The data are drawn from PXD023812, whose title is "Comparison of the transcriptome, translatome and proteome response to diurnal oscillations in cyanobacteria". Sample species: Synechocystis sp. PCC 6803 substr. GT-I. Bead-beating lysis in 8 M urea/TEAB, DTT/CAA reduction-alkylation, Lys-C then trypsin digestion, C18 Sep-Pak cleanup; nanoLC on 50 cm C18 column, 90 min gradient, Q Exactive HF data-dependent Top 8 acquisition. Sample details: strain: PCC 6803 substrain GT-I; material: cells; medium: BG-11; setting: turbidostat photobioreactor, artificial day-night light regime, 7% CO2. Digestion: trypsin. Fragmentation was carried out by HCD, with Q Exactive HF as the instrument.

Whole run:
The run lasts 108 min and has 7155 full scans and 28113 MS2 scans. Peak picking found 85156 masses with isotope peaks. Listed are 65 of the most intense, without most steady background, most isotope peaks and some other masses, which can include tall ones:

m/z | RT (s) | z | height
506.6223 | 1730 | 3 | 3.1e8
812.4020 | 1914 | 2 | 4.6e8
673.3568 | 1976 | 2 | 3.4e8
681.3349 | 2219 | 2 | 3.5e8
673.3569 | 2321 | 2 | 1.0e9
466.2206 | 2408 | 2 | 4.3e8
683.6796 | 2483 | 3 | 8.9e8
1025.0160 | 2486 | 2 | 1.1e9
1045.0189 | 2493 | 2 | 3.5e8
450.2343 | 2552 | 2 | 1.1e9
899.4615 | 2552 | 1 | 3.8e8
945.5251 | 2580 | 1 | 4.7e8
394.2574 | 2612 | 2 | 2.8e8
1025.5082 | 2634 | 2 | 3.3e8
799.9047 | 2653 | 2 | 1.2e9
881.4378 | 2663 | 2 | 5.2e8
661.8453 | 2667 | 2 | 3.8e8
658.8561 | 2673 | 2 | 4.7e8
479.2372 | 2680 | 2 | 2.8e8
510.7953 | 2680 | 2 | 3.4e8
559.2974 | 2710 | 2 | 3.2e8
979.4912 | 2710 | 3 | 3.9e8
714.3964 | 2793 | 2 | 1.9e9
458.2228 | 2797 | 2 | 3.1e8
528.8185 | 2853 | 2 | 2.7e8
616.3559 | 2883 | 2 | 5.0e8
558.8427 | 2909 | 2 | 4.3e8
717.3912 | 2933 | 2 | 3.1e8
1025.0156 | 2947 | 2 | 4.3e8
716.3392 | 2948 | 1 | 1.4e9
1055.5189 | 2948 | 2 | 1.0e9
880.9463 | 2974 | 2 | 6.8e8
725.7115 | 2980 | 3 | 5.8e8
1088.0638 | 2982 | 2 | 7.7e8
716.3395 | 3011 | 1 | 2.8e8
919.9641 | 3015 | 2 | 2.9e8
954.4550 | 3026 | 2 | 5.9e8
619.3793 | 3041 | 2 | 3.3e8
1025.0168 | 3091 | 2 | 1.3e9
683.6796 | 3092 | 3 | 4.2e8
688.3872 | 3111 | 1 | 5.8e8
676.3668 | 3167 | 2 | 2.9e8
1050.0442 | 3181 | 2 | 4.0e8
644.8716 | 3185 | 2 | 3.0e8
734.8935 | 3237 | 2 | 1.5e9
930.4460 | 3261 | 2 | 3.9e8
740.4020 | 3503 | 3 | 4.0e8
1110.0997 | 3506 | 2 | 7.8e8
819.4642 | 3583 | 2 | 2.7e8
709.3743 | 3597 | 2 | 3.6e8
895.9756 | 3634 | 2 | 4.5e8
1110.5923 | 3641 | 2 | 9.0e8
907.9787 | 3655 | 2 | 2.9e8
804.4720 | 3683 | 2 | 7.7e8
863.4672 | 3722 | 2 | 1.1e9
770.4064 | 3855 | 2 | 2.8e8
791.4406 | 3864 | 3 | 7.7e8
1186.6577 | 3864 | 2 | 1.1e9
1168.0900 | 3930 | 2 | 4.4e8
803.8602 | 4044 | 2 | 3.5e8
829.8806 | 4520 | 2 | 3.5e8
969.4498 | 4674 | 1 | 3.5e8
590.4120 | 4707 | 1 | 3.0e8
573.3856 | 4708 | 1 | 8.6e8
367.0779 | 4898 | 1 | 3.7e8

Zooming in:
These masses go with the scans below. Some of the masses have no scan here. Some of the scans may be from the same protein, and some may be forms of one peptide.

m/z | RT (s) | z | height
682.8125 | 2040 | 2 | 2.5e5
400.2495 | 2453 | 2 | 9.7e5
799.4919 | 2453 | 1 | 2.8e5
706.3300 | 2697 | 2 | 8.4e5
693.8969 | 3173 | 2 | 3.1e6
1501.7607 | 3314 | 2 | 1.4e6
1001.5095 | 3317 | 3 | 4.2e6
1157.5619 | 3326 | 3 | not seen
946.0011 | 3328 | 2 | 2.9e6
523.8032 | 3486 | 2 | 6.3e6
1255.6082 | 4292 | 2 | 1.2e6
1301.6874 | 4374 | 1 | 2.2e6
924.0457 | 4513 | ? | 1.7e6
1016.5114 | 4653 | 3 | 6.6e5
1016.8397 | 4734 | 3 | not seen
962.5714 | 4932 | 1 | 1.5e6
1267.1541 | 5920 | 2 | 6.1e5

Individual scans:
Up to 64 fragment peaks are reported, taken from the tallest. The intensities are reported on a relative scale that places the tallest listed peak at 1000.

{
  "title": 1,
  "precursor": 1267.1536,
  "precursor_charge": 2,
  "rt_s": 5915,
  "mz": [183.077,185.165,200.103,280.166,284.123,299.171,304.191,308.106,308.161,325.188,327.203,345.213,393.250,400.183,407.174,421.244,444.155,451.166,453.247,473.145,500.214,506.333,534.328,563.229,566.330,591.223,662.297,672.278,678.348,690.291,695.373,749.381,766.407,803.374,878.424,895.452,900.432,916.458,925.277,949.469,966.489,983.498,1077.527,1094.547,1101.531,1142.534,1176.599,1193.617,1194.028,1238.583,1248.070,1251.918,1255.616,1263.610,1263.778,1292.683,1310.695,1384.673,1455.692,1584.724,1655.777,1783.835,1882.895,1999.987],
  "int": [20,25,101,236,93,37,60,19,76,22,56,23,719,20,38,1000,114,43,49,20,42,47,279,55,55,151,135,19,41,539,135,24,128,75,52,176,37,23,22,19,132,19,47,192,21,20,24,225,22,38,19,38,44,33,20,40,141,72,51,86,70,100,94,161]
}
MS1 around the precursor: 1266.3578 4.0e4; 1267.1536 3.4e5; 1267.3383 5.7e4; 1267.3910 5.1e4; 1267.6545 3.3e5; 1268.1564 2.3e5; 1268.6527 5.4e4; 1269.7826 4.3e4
Sequence: [-17.0265]-QPVLLPGEC[+57.0215]FVPLNQLEAEAQVV
Posterior probability: 0.60
Source protein: Ssr2554 protein (ssr2554, P73961), if the peptide is right
Peaks accounted for: 345.213 y3+, 1310.695 y12+, 1999.987 y18+, 308.161 b3+, 421.244 b4+, 534.328 b5+, 327.203 y3-H2O+, 1292.683 y12-H2O+, 280.166 a3+, 393.250 a4+, 506.333 a5+, 284.123 internal-PGE, 299.171 internal-AQV, 325.188 internal-PLN, 400.183 internal-AEAQ, 407.174 internal-C[+57.0215]FV, 444.155 internal-PGEC[+57.0215], 453.247 internal-PLNQ, 566.330 internal-PLNQL, 591.223 internal-PGEC[+57.0215]F, 690.291 internal-PGEC[+57.0215]FV, 695.373 internal-PLNQLE

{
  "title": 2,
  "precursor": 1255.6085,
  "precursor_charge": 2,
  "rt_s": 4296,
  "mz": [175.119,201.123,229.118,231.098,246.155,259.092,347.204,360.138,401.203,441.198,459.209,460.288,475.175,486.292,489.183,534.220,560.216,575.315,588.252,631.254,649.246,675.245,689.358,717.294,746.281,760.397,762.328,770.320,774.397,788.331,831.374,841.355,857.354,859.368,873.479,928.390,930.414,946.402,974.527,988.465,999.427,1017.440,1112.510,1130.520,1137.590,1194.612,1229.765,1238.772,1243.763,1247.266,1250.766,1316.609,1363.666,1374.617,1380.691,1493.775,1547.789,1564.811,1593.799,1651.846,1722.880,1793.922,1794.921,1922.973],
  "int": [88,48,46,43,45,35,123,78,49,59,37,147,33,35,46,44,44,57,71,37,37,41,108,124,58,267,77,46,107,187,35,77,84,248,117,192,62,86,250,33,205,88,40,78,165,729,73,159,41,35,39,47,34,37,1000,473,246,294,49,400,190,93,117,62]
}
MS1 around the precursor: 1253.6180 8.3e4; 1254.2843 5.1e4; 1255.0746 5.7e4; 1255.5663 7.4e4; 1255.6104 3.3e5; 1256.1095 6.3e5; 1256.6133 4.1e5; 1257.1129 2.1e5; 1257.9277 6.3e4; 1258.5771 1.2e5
Sequence: DITEEEAASAIWGYTIANDITAR
Posterior probability: 0.99
Source protein: 5-oxo-1,2,5-tricarboxilic-3-penten acid decarboxilase/isomer (hpcE, P73637)
Peaks accounted for: 175.119 y1+, 246.155 y2+, 347.204 y3+, 460.288 y4+, 575.315 y5+, 689.358 y6+, 760.397 y7+, 873.479 y8+, 974.527 y9+, 1137.590 y10+, 1194.612 y11+, 1380.691 y12+, 1493.775 y13+, 1564.811 y14+, 1651.846 y15+, 1722.880 y16+, 1793.922 y17+, 1922.973 y18+, 229.118 b2+, 459.209 b4+, 588.252 b5+, 717.294 b6+, 788.331 b7+, 859.368 b8+, 946.402 b9+, 1017.440 b10+, 1130.520 b11+, 1316.609 b12+, 1363.666 y12-NH3+, 1547.789 y14-NH3+, 774.397 y14-NH3++, 441.198 b4-H2O+, 770.320 b7-H2O+, 841.355 b8-H2O+, 928.390 b9-H2O+, 999.427 b10-H2O+, 1112.510 b11-H2O+, 201.123 a2+, 831.374 a8+, 231.098 internal-TE, 259.092 internal-EE, 360.138 internal-TEE, 401.203 internal-DITA, 489.183 internal-TEEE, 1794.921 y17+ M+1

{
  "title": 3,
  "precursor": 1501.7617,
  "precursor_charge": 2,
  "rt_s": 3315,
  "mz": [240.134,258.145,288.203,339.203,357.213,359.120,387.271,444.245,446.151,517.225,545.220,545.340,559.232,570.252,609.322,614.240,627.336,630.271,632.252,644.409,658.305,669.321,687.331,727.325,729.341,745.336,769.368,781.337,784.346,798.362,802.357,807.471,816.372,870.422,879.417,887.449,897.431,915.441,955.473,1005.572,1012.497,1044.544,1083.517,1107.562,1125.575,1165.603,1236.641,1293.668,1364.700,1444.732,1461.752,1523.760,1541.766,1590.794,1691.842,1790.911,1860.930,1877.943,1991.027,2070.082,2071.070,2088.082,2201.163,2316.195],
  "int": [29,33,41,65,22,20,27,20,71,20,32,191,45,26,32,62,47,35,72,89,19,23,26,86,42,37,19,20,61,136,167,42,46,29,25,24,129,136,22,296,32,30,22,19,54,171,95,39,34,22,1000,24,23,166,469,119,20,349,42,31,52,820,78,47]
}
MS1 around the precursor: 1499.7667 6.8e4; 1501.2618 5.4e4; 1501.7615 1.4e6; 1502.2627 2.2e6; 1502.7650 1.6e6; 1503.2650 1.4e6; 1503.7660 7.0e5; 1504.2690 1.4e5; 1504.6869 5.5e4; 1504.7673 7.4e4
Sequence: AVSVSDQDLPISVTEPQAC[+57.0215]PTYVGTVIR
Posterior probability: 0.99
Source protein: Phenylalanine--tRNA ligase beta subunit (pheT, P74296)
Peaks accounted for: 288.203 y2+, 387.271 y3+, 545.340 y5+, 644.409 y6+, 807.471 y7+, 1005.572 y9+, 1165.603 y10+, 1236.641 y11+, 1364.700 y12+, 1461.752 y13+, 1590.794 y14+, 1691.842 y15+, 1790.911 y16+, 1877.943 y17+, 1991.027 y18+, 2088.082 y19+, 1044.544 y19++, 2201.163 y20+, 2316.195 y21+, 258.145 b3+, 357.213 b4+, 444.245 b5+, 687.331 b7+, 802.357 b8+, 915.441 b9+, 1012.497 b10+, 1125.575 b11+, 1541.766 b15+, 1444.732 y13-NH3+, 887.449 y16-NH3++, 1860.930 y17-NH3+, 2070.082 y19-H2O+, 2071.070 y19-NH3+, 240.134 b3-H2O+, 339.203 b4-H2O+, 669.321 b7-H2O+, 784.346 b8-H2O+, 897.431 b9-H2O+, 1107.562 b11-H2O+, 1293.668 b13-H2O+, 1523.760 b15-H2O+, 359.120 internal-DQD, 446.151 internal-SDQD, 627.336 internal-PISVTE

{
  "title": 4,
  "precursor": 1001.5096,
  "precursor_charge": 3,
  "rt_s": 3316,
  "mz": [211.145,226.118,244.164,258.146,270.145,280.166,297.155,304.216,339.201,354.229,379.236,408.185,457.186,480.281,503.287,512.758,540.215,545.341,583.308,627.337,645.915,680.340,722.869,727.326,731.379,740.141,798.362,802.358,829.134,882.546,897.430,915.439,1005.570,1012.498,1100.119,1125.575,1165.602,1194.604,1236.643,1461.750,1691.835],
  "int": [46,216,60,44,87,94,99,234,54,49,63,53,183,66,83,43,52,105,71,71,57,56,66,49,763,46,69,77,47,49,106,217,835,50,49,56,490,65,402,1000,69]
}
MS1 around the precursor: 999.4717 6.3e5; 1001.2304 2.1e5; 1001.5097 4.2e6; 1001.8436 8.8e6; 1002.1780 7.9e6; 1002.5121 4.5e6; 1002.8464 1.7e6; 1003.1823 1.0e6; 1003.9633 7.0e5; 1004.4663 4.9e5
Same neutral mass as scan 3, in a different charge state and at about the same time. The peaks in common include that scan's b10+, b11+, y5+, y9+, y10+, y11+, y13+ and y15+.
Sequence: AVSVSDQDLPISVTEPQAC[+57.0215]PTYVGTVIR
Posterior probability: 0.90
Source protein: Phenylalanine--tRNA ligase beta subunit (pheT, P74296)
Peaks accounted for: 545.341 y5+, 1005.570 y9+, 503.287 y9++, 1165.602 y10+, 583.308 y10++, 1236.643 y11+, 1461.750 y13+, 731.379 y13++, 1691.835 y15+, 258.146 b3+, 802.358 b8+, 915.439 b9+, 1012.498 b10+, 1125.575 b11+, 722.869 y13-NH3++, 339.201 b4-H2O+, 897.430 b9-H2O+, 1194.604 b12-H2O+, 211.145 internal-LP, 226.118 internal-PQ, 297.155 internal-PQA, 457.186 internal-PQAC[+57.0215], 627.337 internal-PISVTE

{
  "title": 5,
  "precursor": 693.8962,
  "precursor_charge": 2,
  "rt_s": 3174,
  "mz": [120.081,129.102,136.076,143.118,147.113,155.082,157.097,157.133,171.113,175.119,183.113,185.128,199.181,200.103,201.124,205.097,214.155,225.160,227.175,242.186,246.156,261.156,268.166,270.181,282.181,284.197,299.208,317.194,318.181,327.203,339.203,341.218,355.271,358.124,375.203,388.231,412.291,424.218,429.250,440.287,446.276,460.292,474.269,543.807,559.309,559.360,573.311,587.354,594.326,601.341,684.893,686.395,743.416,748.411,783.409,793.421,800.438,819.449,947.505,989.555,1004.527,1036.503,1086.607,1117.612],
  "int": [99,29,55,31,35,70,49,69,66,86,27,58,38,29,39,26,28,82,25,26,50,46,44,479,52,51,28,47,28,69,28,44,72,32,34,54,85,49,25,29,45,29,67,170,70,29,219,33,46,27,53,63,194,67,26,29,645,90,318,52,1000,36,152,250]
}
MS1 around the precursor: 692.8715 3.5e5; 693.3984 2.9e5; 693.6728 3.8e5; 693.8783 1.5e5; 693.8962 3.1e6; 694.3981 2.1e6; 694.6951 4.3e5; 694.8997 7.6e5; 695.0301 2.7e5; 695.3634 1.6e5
Sequence: VGILGFGGLGQAAAR
Posterior probability: 0.99
Source protein: (S)-8-amino-7-oxononanoate synthase BioU (bioU, Q55650)
Peaks accounted for: 175.119 y1+, 246.156 y2+, 317.194 y3+, 388.231 y4+, 573.311 y6+, 686.395 y7+, 743.416 y8+, 800.438 y9+, 947.505 y10+, 1004.527 y11+, 1117.612 y12+, 559.309 y12++, 157.097 b2+, 270.181 b3+, 440.287 b5+, 587.354 b6+, 783.409 y9-NH3+, 129.102 a2+, 242.186 a3+, 412.291 a5+, 559.360 a6+, 684.893 p-H2O++, 143.118 internal-GI-CO, 171.113 internal-GI, 199.181 internal-IL-CO, 200.103 internal-QA, 205.097 internal-GF, 227.175 internal-IL, 284.197 internal-GIL, 318.181 internal-LGF, 341.218 internal-GILG, 375.203 internal-LGFG, 120.081 F immonium

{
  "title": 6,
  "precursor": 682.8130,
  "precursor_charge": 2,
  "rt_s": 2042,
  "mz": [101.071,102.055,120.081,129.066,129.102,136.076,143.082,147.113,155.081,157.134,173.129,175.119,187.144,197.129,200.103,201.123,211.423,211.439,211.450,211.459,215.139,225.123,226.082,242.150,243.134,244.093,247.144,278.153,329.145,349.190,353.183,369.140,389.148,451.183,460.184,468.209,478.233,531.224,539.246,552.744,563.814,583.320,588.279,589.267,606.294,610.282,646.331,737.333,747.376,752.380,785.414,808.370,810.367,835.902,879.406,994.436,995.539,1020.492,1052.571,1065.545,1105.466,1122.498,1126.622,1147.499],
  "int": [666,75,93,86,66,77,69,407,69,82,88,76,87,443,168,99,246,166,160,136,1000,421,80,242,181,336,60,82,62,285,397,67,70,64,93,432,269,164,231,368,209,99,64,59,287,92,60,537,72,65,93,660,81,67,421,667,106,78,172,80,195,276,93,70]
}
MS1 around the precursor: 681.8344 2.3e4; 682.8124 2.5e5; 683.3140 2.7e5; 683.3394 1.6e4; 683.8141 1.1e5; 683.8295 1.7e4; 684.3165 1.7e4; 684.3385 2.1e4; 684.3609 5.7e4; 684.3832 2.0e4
Sequence: ELQDAAMQEAMK
Posterior probability: 0.99
Source protein: Sll1241 protein (sll1241, P73999)
Peaks accounted for: 147.113 y1+, 278.153 y2+, 349.190 y3+, 478.233 y4+, 606.294 y5+, 737.333 y6+, 808.370 y7+, 879.406 y8+, 994.436 y9+, 1122.498 y10+, 243.134 b2+, 129.102 y1-H2O+, 588.279 y5-H2O+, 589.267 y5-NH3+, 1105.466 y10-NH3+, 552.744 y10-H2O++, 225.123 b2-H2O+, 353.183 b3-H2O+, 468.209 b4-H2O+, 539.246 b5-H2O+, 610.282 b6-H2O+, 102.055 a1+, 215.139 a2+, 143.082 internal-AA, 242.150 internal-LQ, 244.093 internal-QD, 329.145 internal-QEA, 389.148 internal-MQE, 460.184 internal-AMQE, 101.071 Q immonium

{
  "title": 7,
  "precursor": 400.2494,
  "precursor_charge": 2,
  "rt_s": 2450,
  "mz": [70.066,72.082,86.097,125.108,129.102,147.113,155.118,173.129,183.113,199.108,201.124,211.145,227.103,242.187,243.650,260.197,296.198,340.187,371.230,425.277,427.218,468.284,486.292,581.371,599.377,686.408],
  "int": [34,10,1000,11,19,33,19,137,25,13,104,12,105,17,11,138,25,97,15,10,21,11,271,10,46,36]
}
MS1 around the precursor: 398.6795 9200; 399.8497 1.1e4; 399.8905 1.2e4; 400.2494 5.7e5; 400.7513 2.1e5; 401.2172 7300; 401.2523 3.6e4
Sequence: LSLPEIK
Posterior probability: 0.95
Source protein: Phenylalanine--tRNA ligase beta subunit (pheT, P74296) (or a close relative)
Peaks accounted for: 147.113 y1+, 260.197 y2+, 486.292 y4+, 243.650 y4++, 599.377 y5+, 686.408 y6+, 201.124 b2+, 129.102 y1-H2O+, 242.187 y2-H2O+, 371.230 y3-H2O+, 468.284 y4-H2O+, 581.371 y5-H2O+, 183.113 b2-H2O+, 296.198 b3-H2O+, 173.129 a2+, 199.108 internal-PE-CO, 211.145 internal-LP, 227.103 internal-PE, 340.187 internal-LPE, 427.218 internal-SLPE, 70.066 P immonium, 86.097 L/I immonium

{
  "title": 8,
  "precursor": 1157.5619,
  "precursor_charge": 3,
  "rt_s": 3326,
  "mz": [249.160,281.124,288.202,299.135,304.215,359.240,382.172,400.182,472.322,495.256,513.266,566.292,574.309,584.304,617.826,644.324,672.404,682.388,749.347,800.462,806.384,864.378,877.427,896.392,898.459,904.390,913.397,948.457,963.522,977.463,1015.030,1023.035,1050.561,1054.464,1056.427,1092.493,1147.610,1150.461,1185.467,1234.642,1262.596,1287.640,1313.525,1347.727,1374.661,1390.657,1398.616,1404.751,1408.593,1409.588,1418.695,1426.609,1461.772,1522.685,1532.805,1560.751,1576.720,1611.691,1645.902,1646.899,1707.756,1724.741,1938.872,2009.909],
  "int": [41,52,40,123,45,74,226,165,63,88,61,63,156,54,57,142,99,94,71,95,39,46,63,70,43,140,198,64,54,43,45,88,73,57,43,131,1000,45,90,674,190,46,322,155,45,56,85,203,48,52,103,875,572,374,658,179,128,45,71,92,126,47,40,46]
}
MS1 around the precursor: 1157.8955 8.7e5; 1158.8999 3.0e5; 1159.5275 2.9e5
Sequence: LYGYDHFC[+57.0215]EQLPSNTIAGGLSPSYQAELALR
Posterior probability: 0.99
Source protein: Phenylalanine--tRNA ligase beta subunit (pheT, P74296)
Peaks accounted for: 288.202 y2+, 359.240 y3+, 472.322 y4+, 672.404 y6+, 800.462 y7+, 963.522 y8+, 1050.561 y9+, 1147.610 y10+, 574.309 y10++, 1234.642 y11+, 617.826 y11++, 1347.727 y12+, 1404.751 y13+, 1461.772 y14+, 1532.805 y15+, 1645.902 y16+, 1023.035 y20++, 896.392 b7+, 1056.427 b8+, 1185.467 b9+, 1313.525 b10+, 1426.609 b11+, 1724.741 b14+, 913.397 b15++, 1938.872 b16+, 2009.909 b17+, 1560.751 y28-NH3++, 1408.593 b11-H2O+, 1409.588 b11-NH3+, 904.390 b15-H2O++, 249.160 a2+, 1398.616 a11+, 281.124 internal-PSN-H2O, 299.135 internal-PSN, 400.182 internal-PSNT, 513.266 internal-PSNTI, 584.304 internal-PSNTIA, 1646.899 y16+ M+1

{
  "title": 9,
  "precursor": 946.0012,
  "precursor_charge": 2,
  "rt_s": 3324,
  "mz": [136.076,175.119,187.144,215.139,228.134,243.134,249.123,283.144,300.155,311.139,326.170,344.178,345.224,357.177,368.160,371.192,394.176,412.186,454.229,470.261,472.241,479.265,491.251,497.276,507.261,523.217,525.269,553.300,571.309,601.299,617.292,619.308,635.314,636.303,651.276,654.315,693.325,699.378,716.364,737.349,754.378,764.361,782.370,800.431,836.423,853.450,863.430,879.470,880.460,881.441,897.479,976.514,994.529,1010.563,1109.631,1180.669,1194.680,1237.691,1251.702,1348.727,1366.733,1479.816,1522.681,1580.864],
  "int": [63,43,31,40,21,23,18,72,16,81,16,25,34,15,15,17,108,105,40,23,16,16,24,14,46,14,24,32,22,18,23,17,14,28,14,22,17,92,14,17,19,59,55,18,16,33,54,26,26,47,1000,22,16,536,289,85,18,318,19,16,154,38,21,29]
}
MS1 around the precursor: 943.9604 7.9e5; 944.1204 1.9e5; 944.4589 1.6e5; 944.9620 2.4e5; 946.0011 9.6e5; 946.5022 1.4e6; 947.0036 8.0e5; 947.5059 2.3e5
Sequence: YFTLEGAVLPTPQEAVR
Posterior probability: 0.99
Source protein: Slr1612 protein (slr1612, P72890)
Peaks accounted for: 175.119 y1+, 345.224 y3+, 699.378 y6+, 800.431 y7+, 897.479 y8+, 1010.563 y9+, 1109.631 y10+, 1180.669 y11+, 1237.691 y12+, 1366.733 y13+, 1479.816 y14+, 1580.864 y15+, 311.139 b2+, 412.186 b3+, 525.269 b4+, 654.315 b5+, 782.370 b7+, 881.441 b8+, 994.529 b9+, 879.470 y8-H2O+, 880.460 y8-NH3+, 497.276 y9-NH3++, 1348.727 y13-H2O+, 394.176 b3-H2O+, 507.261 b4-H2O+, 636.303 b5-H2O+, 693.325 b6-H2O+, 764.361 b7-H2O+, 863.430 b8-H2O+, 976.514 b9-H2O+, 283.144 a2+, 754.378 a7+, 853.450 a8+, 187.144 internal-TL-CO, 215.139 internal-TL, 228.134 internal-GAV, 243.134 internal-LE, 249.123 internal-FT, 300.155 internal-LEG, 357.177 internal-EGAV, 371.192 internal-LEGA, 491.251 internal-FTLE, 136.076 Y immonium

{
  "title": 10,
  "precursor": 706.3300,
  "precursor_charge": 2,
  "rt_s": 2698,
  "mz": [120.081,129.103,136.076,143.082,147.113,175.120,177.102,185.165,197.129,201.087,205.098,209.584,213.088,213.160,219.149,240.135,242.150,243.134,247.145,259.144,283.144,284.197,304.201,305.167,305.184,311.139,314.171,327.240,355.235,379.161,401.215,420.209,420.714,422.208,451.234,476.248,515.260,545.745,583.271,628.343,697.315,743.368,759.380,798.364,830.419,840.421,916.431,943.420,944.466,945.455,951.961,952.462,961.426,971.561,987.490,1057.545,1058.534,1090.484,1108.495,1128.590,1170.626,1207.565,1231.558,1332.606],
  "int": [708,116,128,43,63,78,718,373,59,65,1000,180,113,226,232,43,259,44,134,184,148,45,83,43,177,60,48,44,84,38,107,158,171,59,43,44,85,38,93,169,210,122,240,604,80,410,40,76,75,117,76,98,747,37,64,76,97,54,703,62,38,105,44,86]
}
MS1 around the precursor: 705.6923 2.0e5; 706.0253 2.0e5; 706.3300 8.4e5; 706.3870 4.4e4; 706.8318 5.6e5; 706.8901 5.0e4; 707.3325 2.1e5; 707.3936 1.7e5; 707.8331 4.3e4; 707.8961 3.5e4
Sequence: GFVFYTNYDSAK
Posterior probability: 0.99
Source protein: Pyridoxine/pyridoxamine 5'-phosphate oxidase (pdxH, P74211)
Peaks accounted for: 147.113 y1+, 305.184 y3+, 420.209 y4+, 583.271 y5+, 697.315 y6+, 798.364 y7+, 961.426 y8+, 1108.495 y9+, 1207.565 y10+, 205.098 b2+, 451.234 b4+, 129.103 y1-H2O+, 943.420 y8-H2O+, 1090.484 y9-H2O+, 545.745 y9-H2O++, 177.102 a2+, 219.149 internal-FV-CO, 247.145 internal-FV, 283.144 internal-FY-CO, 311.139 internal-FY, 379.161 internal-YTN, 120.081 F immonium, 136.076 Y immonium
Probable co-eluting peptide: AAVILNAPWGANSK (2+), giving 143.082 b2+, 242.150 b3+, 355.235 b4+, 476.248 y5+, 759.380 y7+, 830.419 y8+, 944.466 y9+, 1057.545 y10+, 1170.626 y11+

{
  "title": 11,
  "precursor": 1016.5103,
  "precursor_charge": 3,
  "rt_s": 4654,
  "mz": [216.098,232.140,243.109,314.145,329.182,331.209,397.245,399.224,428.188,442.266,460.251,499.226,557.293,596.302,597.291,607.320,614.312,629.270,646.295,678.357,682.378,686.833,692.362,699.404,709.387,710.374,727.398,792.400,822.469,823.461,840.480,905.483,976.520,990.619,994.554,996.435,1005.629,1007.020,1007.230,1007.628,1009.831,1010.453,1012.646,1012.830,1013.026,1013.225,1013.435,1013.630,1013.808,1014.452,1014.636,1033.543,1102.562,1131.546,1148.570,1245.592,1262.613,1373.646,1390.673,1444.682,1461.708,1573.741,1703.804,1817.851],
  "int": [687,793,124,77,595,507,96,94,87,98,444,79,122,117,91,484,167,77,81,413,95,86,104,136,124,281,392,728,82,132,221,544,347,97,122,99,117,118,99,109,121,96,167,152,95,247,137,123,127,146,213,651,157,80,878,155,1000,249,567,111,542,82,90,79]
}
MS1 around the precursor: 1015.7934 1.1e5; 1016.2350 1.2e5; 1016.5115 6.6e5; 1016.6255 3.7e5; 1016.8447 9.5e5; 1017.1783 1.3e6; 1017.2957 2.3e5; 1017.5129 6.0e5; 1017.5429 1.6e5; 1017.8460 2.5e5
Sequence: TNLLDGLITAFANNQAQNN[+0.9840]GALNAFEVGR
Posterior probability: 0.99
Source protein: Phenylalanine--tRNA ligase beta subunit (pheT, P74296)
Peaks accounted for: 232.140 y2+, 331.209 y3+, 460.251 y4+, 607.320 y5+, 678.357 y6+, 792.400 y7+, 905.483 y8+, 976.520 y9+, 1033.543 y10+, 1148.570 y11+, 1262.613 y12+, 1390.673 y13+, 1461.708 y14+, 1703.804 y16+, 1817.851 y17+, 216.098 b2+, 329.182 b3+, 442.266 b4+, 557.293 b5+, 614.312 b6+, 727.398 b7+, 840.480 b8+, 1131.546 y11-NH3+, 1245.592 y12-NH3+, 1373.646 y13-NH3+, 686.833 y13-H2O++, 1444.682 y14-NH3+, 596.302 b6-H2O+, 597.291 b6-NH3+, 709.387 b7-H2O+, 710.374 b7-NH3+, 822.469 b8-H2O+, 823.461 b8-NH3+, 994.554 b10-H2O+, 699.404 a7+, 243.109 internal-NQ, 314.145 internal-NQA, 399.224 internal-LLDG, 428.188 internal-ANNQ

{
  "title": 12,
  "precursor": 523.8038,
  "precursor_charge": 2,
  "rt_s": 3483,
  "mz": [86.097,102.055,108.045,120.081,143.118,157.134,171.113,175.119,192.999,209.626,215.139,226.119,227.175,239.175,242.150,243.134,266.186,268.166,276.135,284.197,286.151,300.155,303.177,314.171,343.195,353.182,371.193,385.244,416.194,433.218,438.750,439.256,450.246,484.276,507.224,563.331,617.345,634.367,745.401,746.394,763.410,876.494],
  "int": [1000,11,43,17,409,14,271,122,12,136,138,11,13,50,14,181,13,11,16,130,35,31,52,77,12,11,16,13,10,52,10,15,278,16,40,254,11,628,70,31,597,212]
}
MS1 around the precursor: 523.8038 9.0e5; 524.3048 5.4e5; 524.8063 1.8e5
Sequence: GLLEAIFQR
Posterior probability: 0.99
Source protein: Phenylalanine--tRNA ligase beta subunit (pheT, P74296)
Peaks accounted for: 175.119 y1+, 303.177 y2+, 450.246 y3+, 563.331 y4+, 634.367 y5+, 763.410 y6+, 876.494 y7+, 438.750 y7++, 171.113 b2+, 284.197 b3+, 484.276 b5+, 286.151 y2-NH3+, 433.218 y3-NH3+, 617.345 y5-NH3+, 745.401 y6-H2O+, 266.186 b3-H2O+, 143.118 a2+, 215.139 internal-LE-CO, 227.175 internal-LL, 243.134 internal-LE, 276.135 internal-FQ, 314.171 internal-LEA, 86.097 L/I immonium, 102.055 E immonium, 120.081 F immonium

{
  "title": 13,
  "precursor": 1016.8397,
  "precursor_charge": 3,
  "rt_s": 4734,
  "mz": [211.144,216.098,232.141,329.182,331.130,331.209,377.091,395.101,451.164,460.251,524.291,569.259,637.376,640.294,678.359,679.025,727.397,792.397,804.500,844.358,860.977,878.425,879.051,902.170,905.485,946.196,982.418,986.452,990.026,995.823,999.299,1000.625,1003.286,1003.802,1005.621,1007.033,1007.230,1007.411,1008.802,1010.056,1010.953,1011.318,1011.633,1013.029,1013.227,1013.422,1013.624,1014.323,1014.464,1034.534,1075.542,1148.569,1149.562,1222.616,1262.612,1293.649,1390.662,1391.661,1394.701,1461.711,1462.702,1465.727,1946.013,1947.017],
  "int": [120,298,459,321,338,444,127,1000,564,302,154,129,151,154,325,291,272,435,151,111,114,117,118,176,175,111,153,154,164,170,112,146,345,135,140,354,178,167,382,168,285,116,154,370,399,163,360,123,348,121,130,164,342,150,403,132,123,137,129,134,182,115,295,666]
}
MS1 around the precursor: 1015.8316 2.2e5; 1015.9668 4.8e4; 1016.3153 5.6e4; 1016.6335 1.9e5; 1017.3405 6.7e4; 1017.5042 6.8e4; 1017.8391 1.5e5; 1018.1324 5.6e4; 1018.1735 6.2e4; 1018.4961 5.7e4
Sequence: TNLLDGLITAFAN[+0.9840]NQAQNN[+0.9840]GALNAFEVGR
Posterior probability: 0.40
Next best: TNLLDGLITAFANN[+0.9840]QAQNN[+0.9840]GALNAFEVGR, probability 0.35; TNLLDGLITAFANNQ[+0.9840]AQNN[+0.9840]GALNAFEVGR, probability 0.05
These differ only in where the modification sits.
Source protein: Phenylalanine--tRNA ligase beta subunit (pheT, P74296)
Peaks accounted for, assuming the first: 232.141 y2+, 331.209 y3+, 460.251 y4+, 678.359 y6+, 792.397 y7+, 905.485 y8+, 1148.569 y11+, 1262.612 y12+, 1390.662 y13+, 1461.711 y14+, 216.098 b2+, 329.182 b3+, 727.397 b7+, 1465.727 y28-NH3++, 1391.661 y13+ M+1

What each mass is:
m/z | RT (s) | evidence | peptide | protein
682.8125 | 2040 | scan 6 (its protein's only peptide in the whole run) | ELQDAAMQEAMK | Sll1241 protein (P73999) (rests on one peptide)
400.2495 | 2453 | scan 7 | LSLPEIK | pheT (or a close relative)
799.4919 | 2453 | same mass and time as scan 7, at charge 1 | LSLPEIK | pheT (or a close relative)
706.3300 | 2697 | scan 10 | GFVFYTNYDSAK | pdxH
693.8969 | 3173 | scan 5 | VGILGFGGLGQAAAR | bioU
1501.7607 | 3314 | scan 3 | AVSVSDQDLPISVTEPQAC[+57.0215]PTYVGTVIR | pheT
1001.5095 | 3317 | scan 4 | AVSVSDQDLPISVTEPQAC[+57.0215]PTYVGTVIR | pheT
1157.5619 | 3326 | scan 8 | LYGYDHFC[+57.0215]EQLPSNTIAGGLSPSYQAELALR | pheT
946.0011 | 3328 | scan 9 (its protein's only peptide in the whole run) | YFTLEGAVLPTPQEAVR | Slr1612 protein (P72890) (rests on one peptide)
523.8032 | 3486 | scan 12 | GLLEAIFQR | pheT
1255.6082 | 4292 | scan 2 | DITEEEAASAIWGYTIANDITAR | hpcE
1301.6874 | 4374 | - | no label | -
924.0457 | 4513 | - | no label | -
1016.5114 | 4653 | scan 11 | TNLLDGLITAFANNQAQNN[+0.9840]GALNAFEVGR | pheT
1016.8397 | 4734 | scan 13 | TNLLDGLITAFAN[+0.9840]NQAQNN[+0.9840]GALNAFEVGR (site uncertain) | pheT
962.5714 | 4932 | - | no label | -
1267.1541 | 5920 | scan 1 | [-17.0265]-QPVLLPGEC[+57.0215]FVPLNQLEAEAQVV (uncertain) | Ssr2554 protein (P73961), if the peptide is right

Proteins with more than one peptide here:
- Scans 3, 4, 7, 8, 11, 12 and 13: 5 peptides of Phenylalanine--tRNA ligase beta subunit (pheT, P74296). These scans cover residues 189-223, 487-517, 556-584 and 629-637 of its 810 residues. 1 of the peptides could also come from a close relative.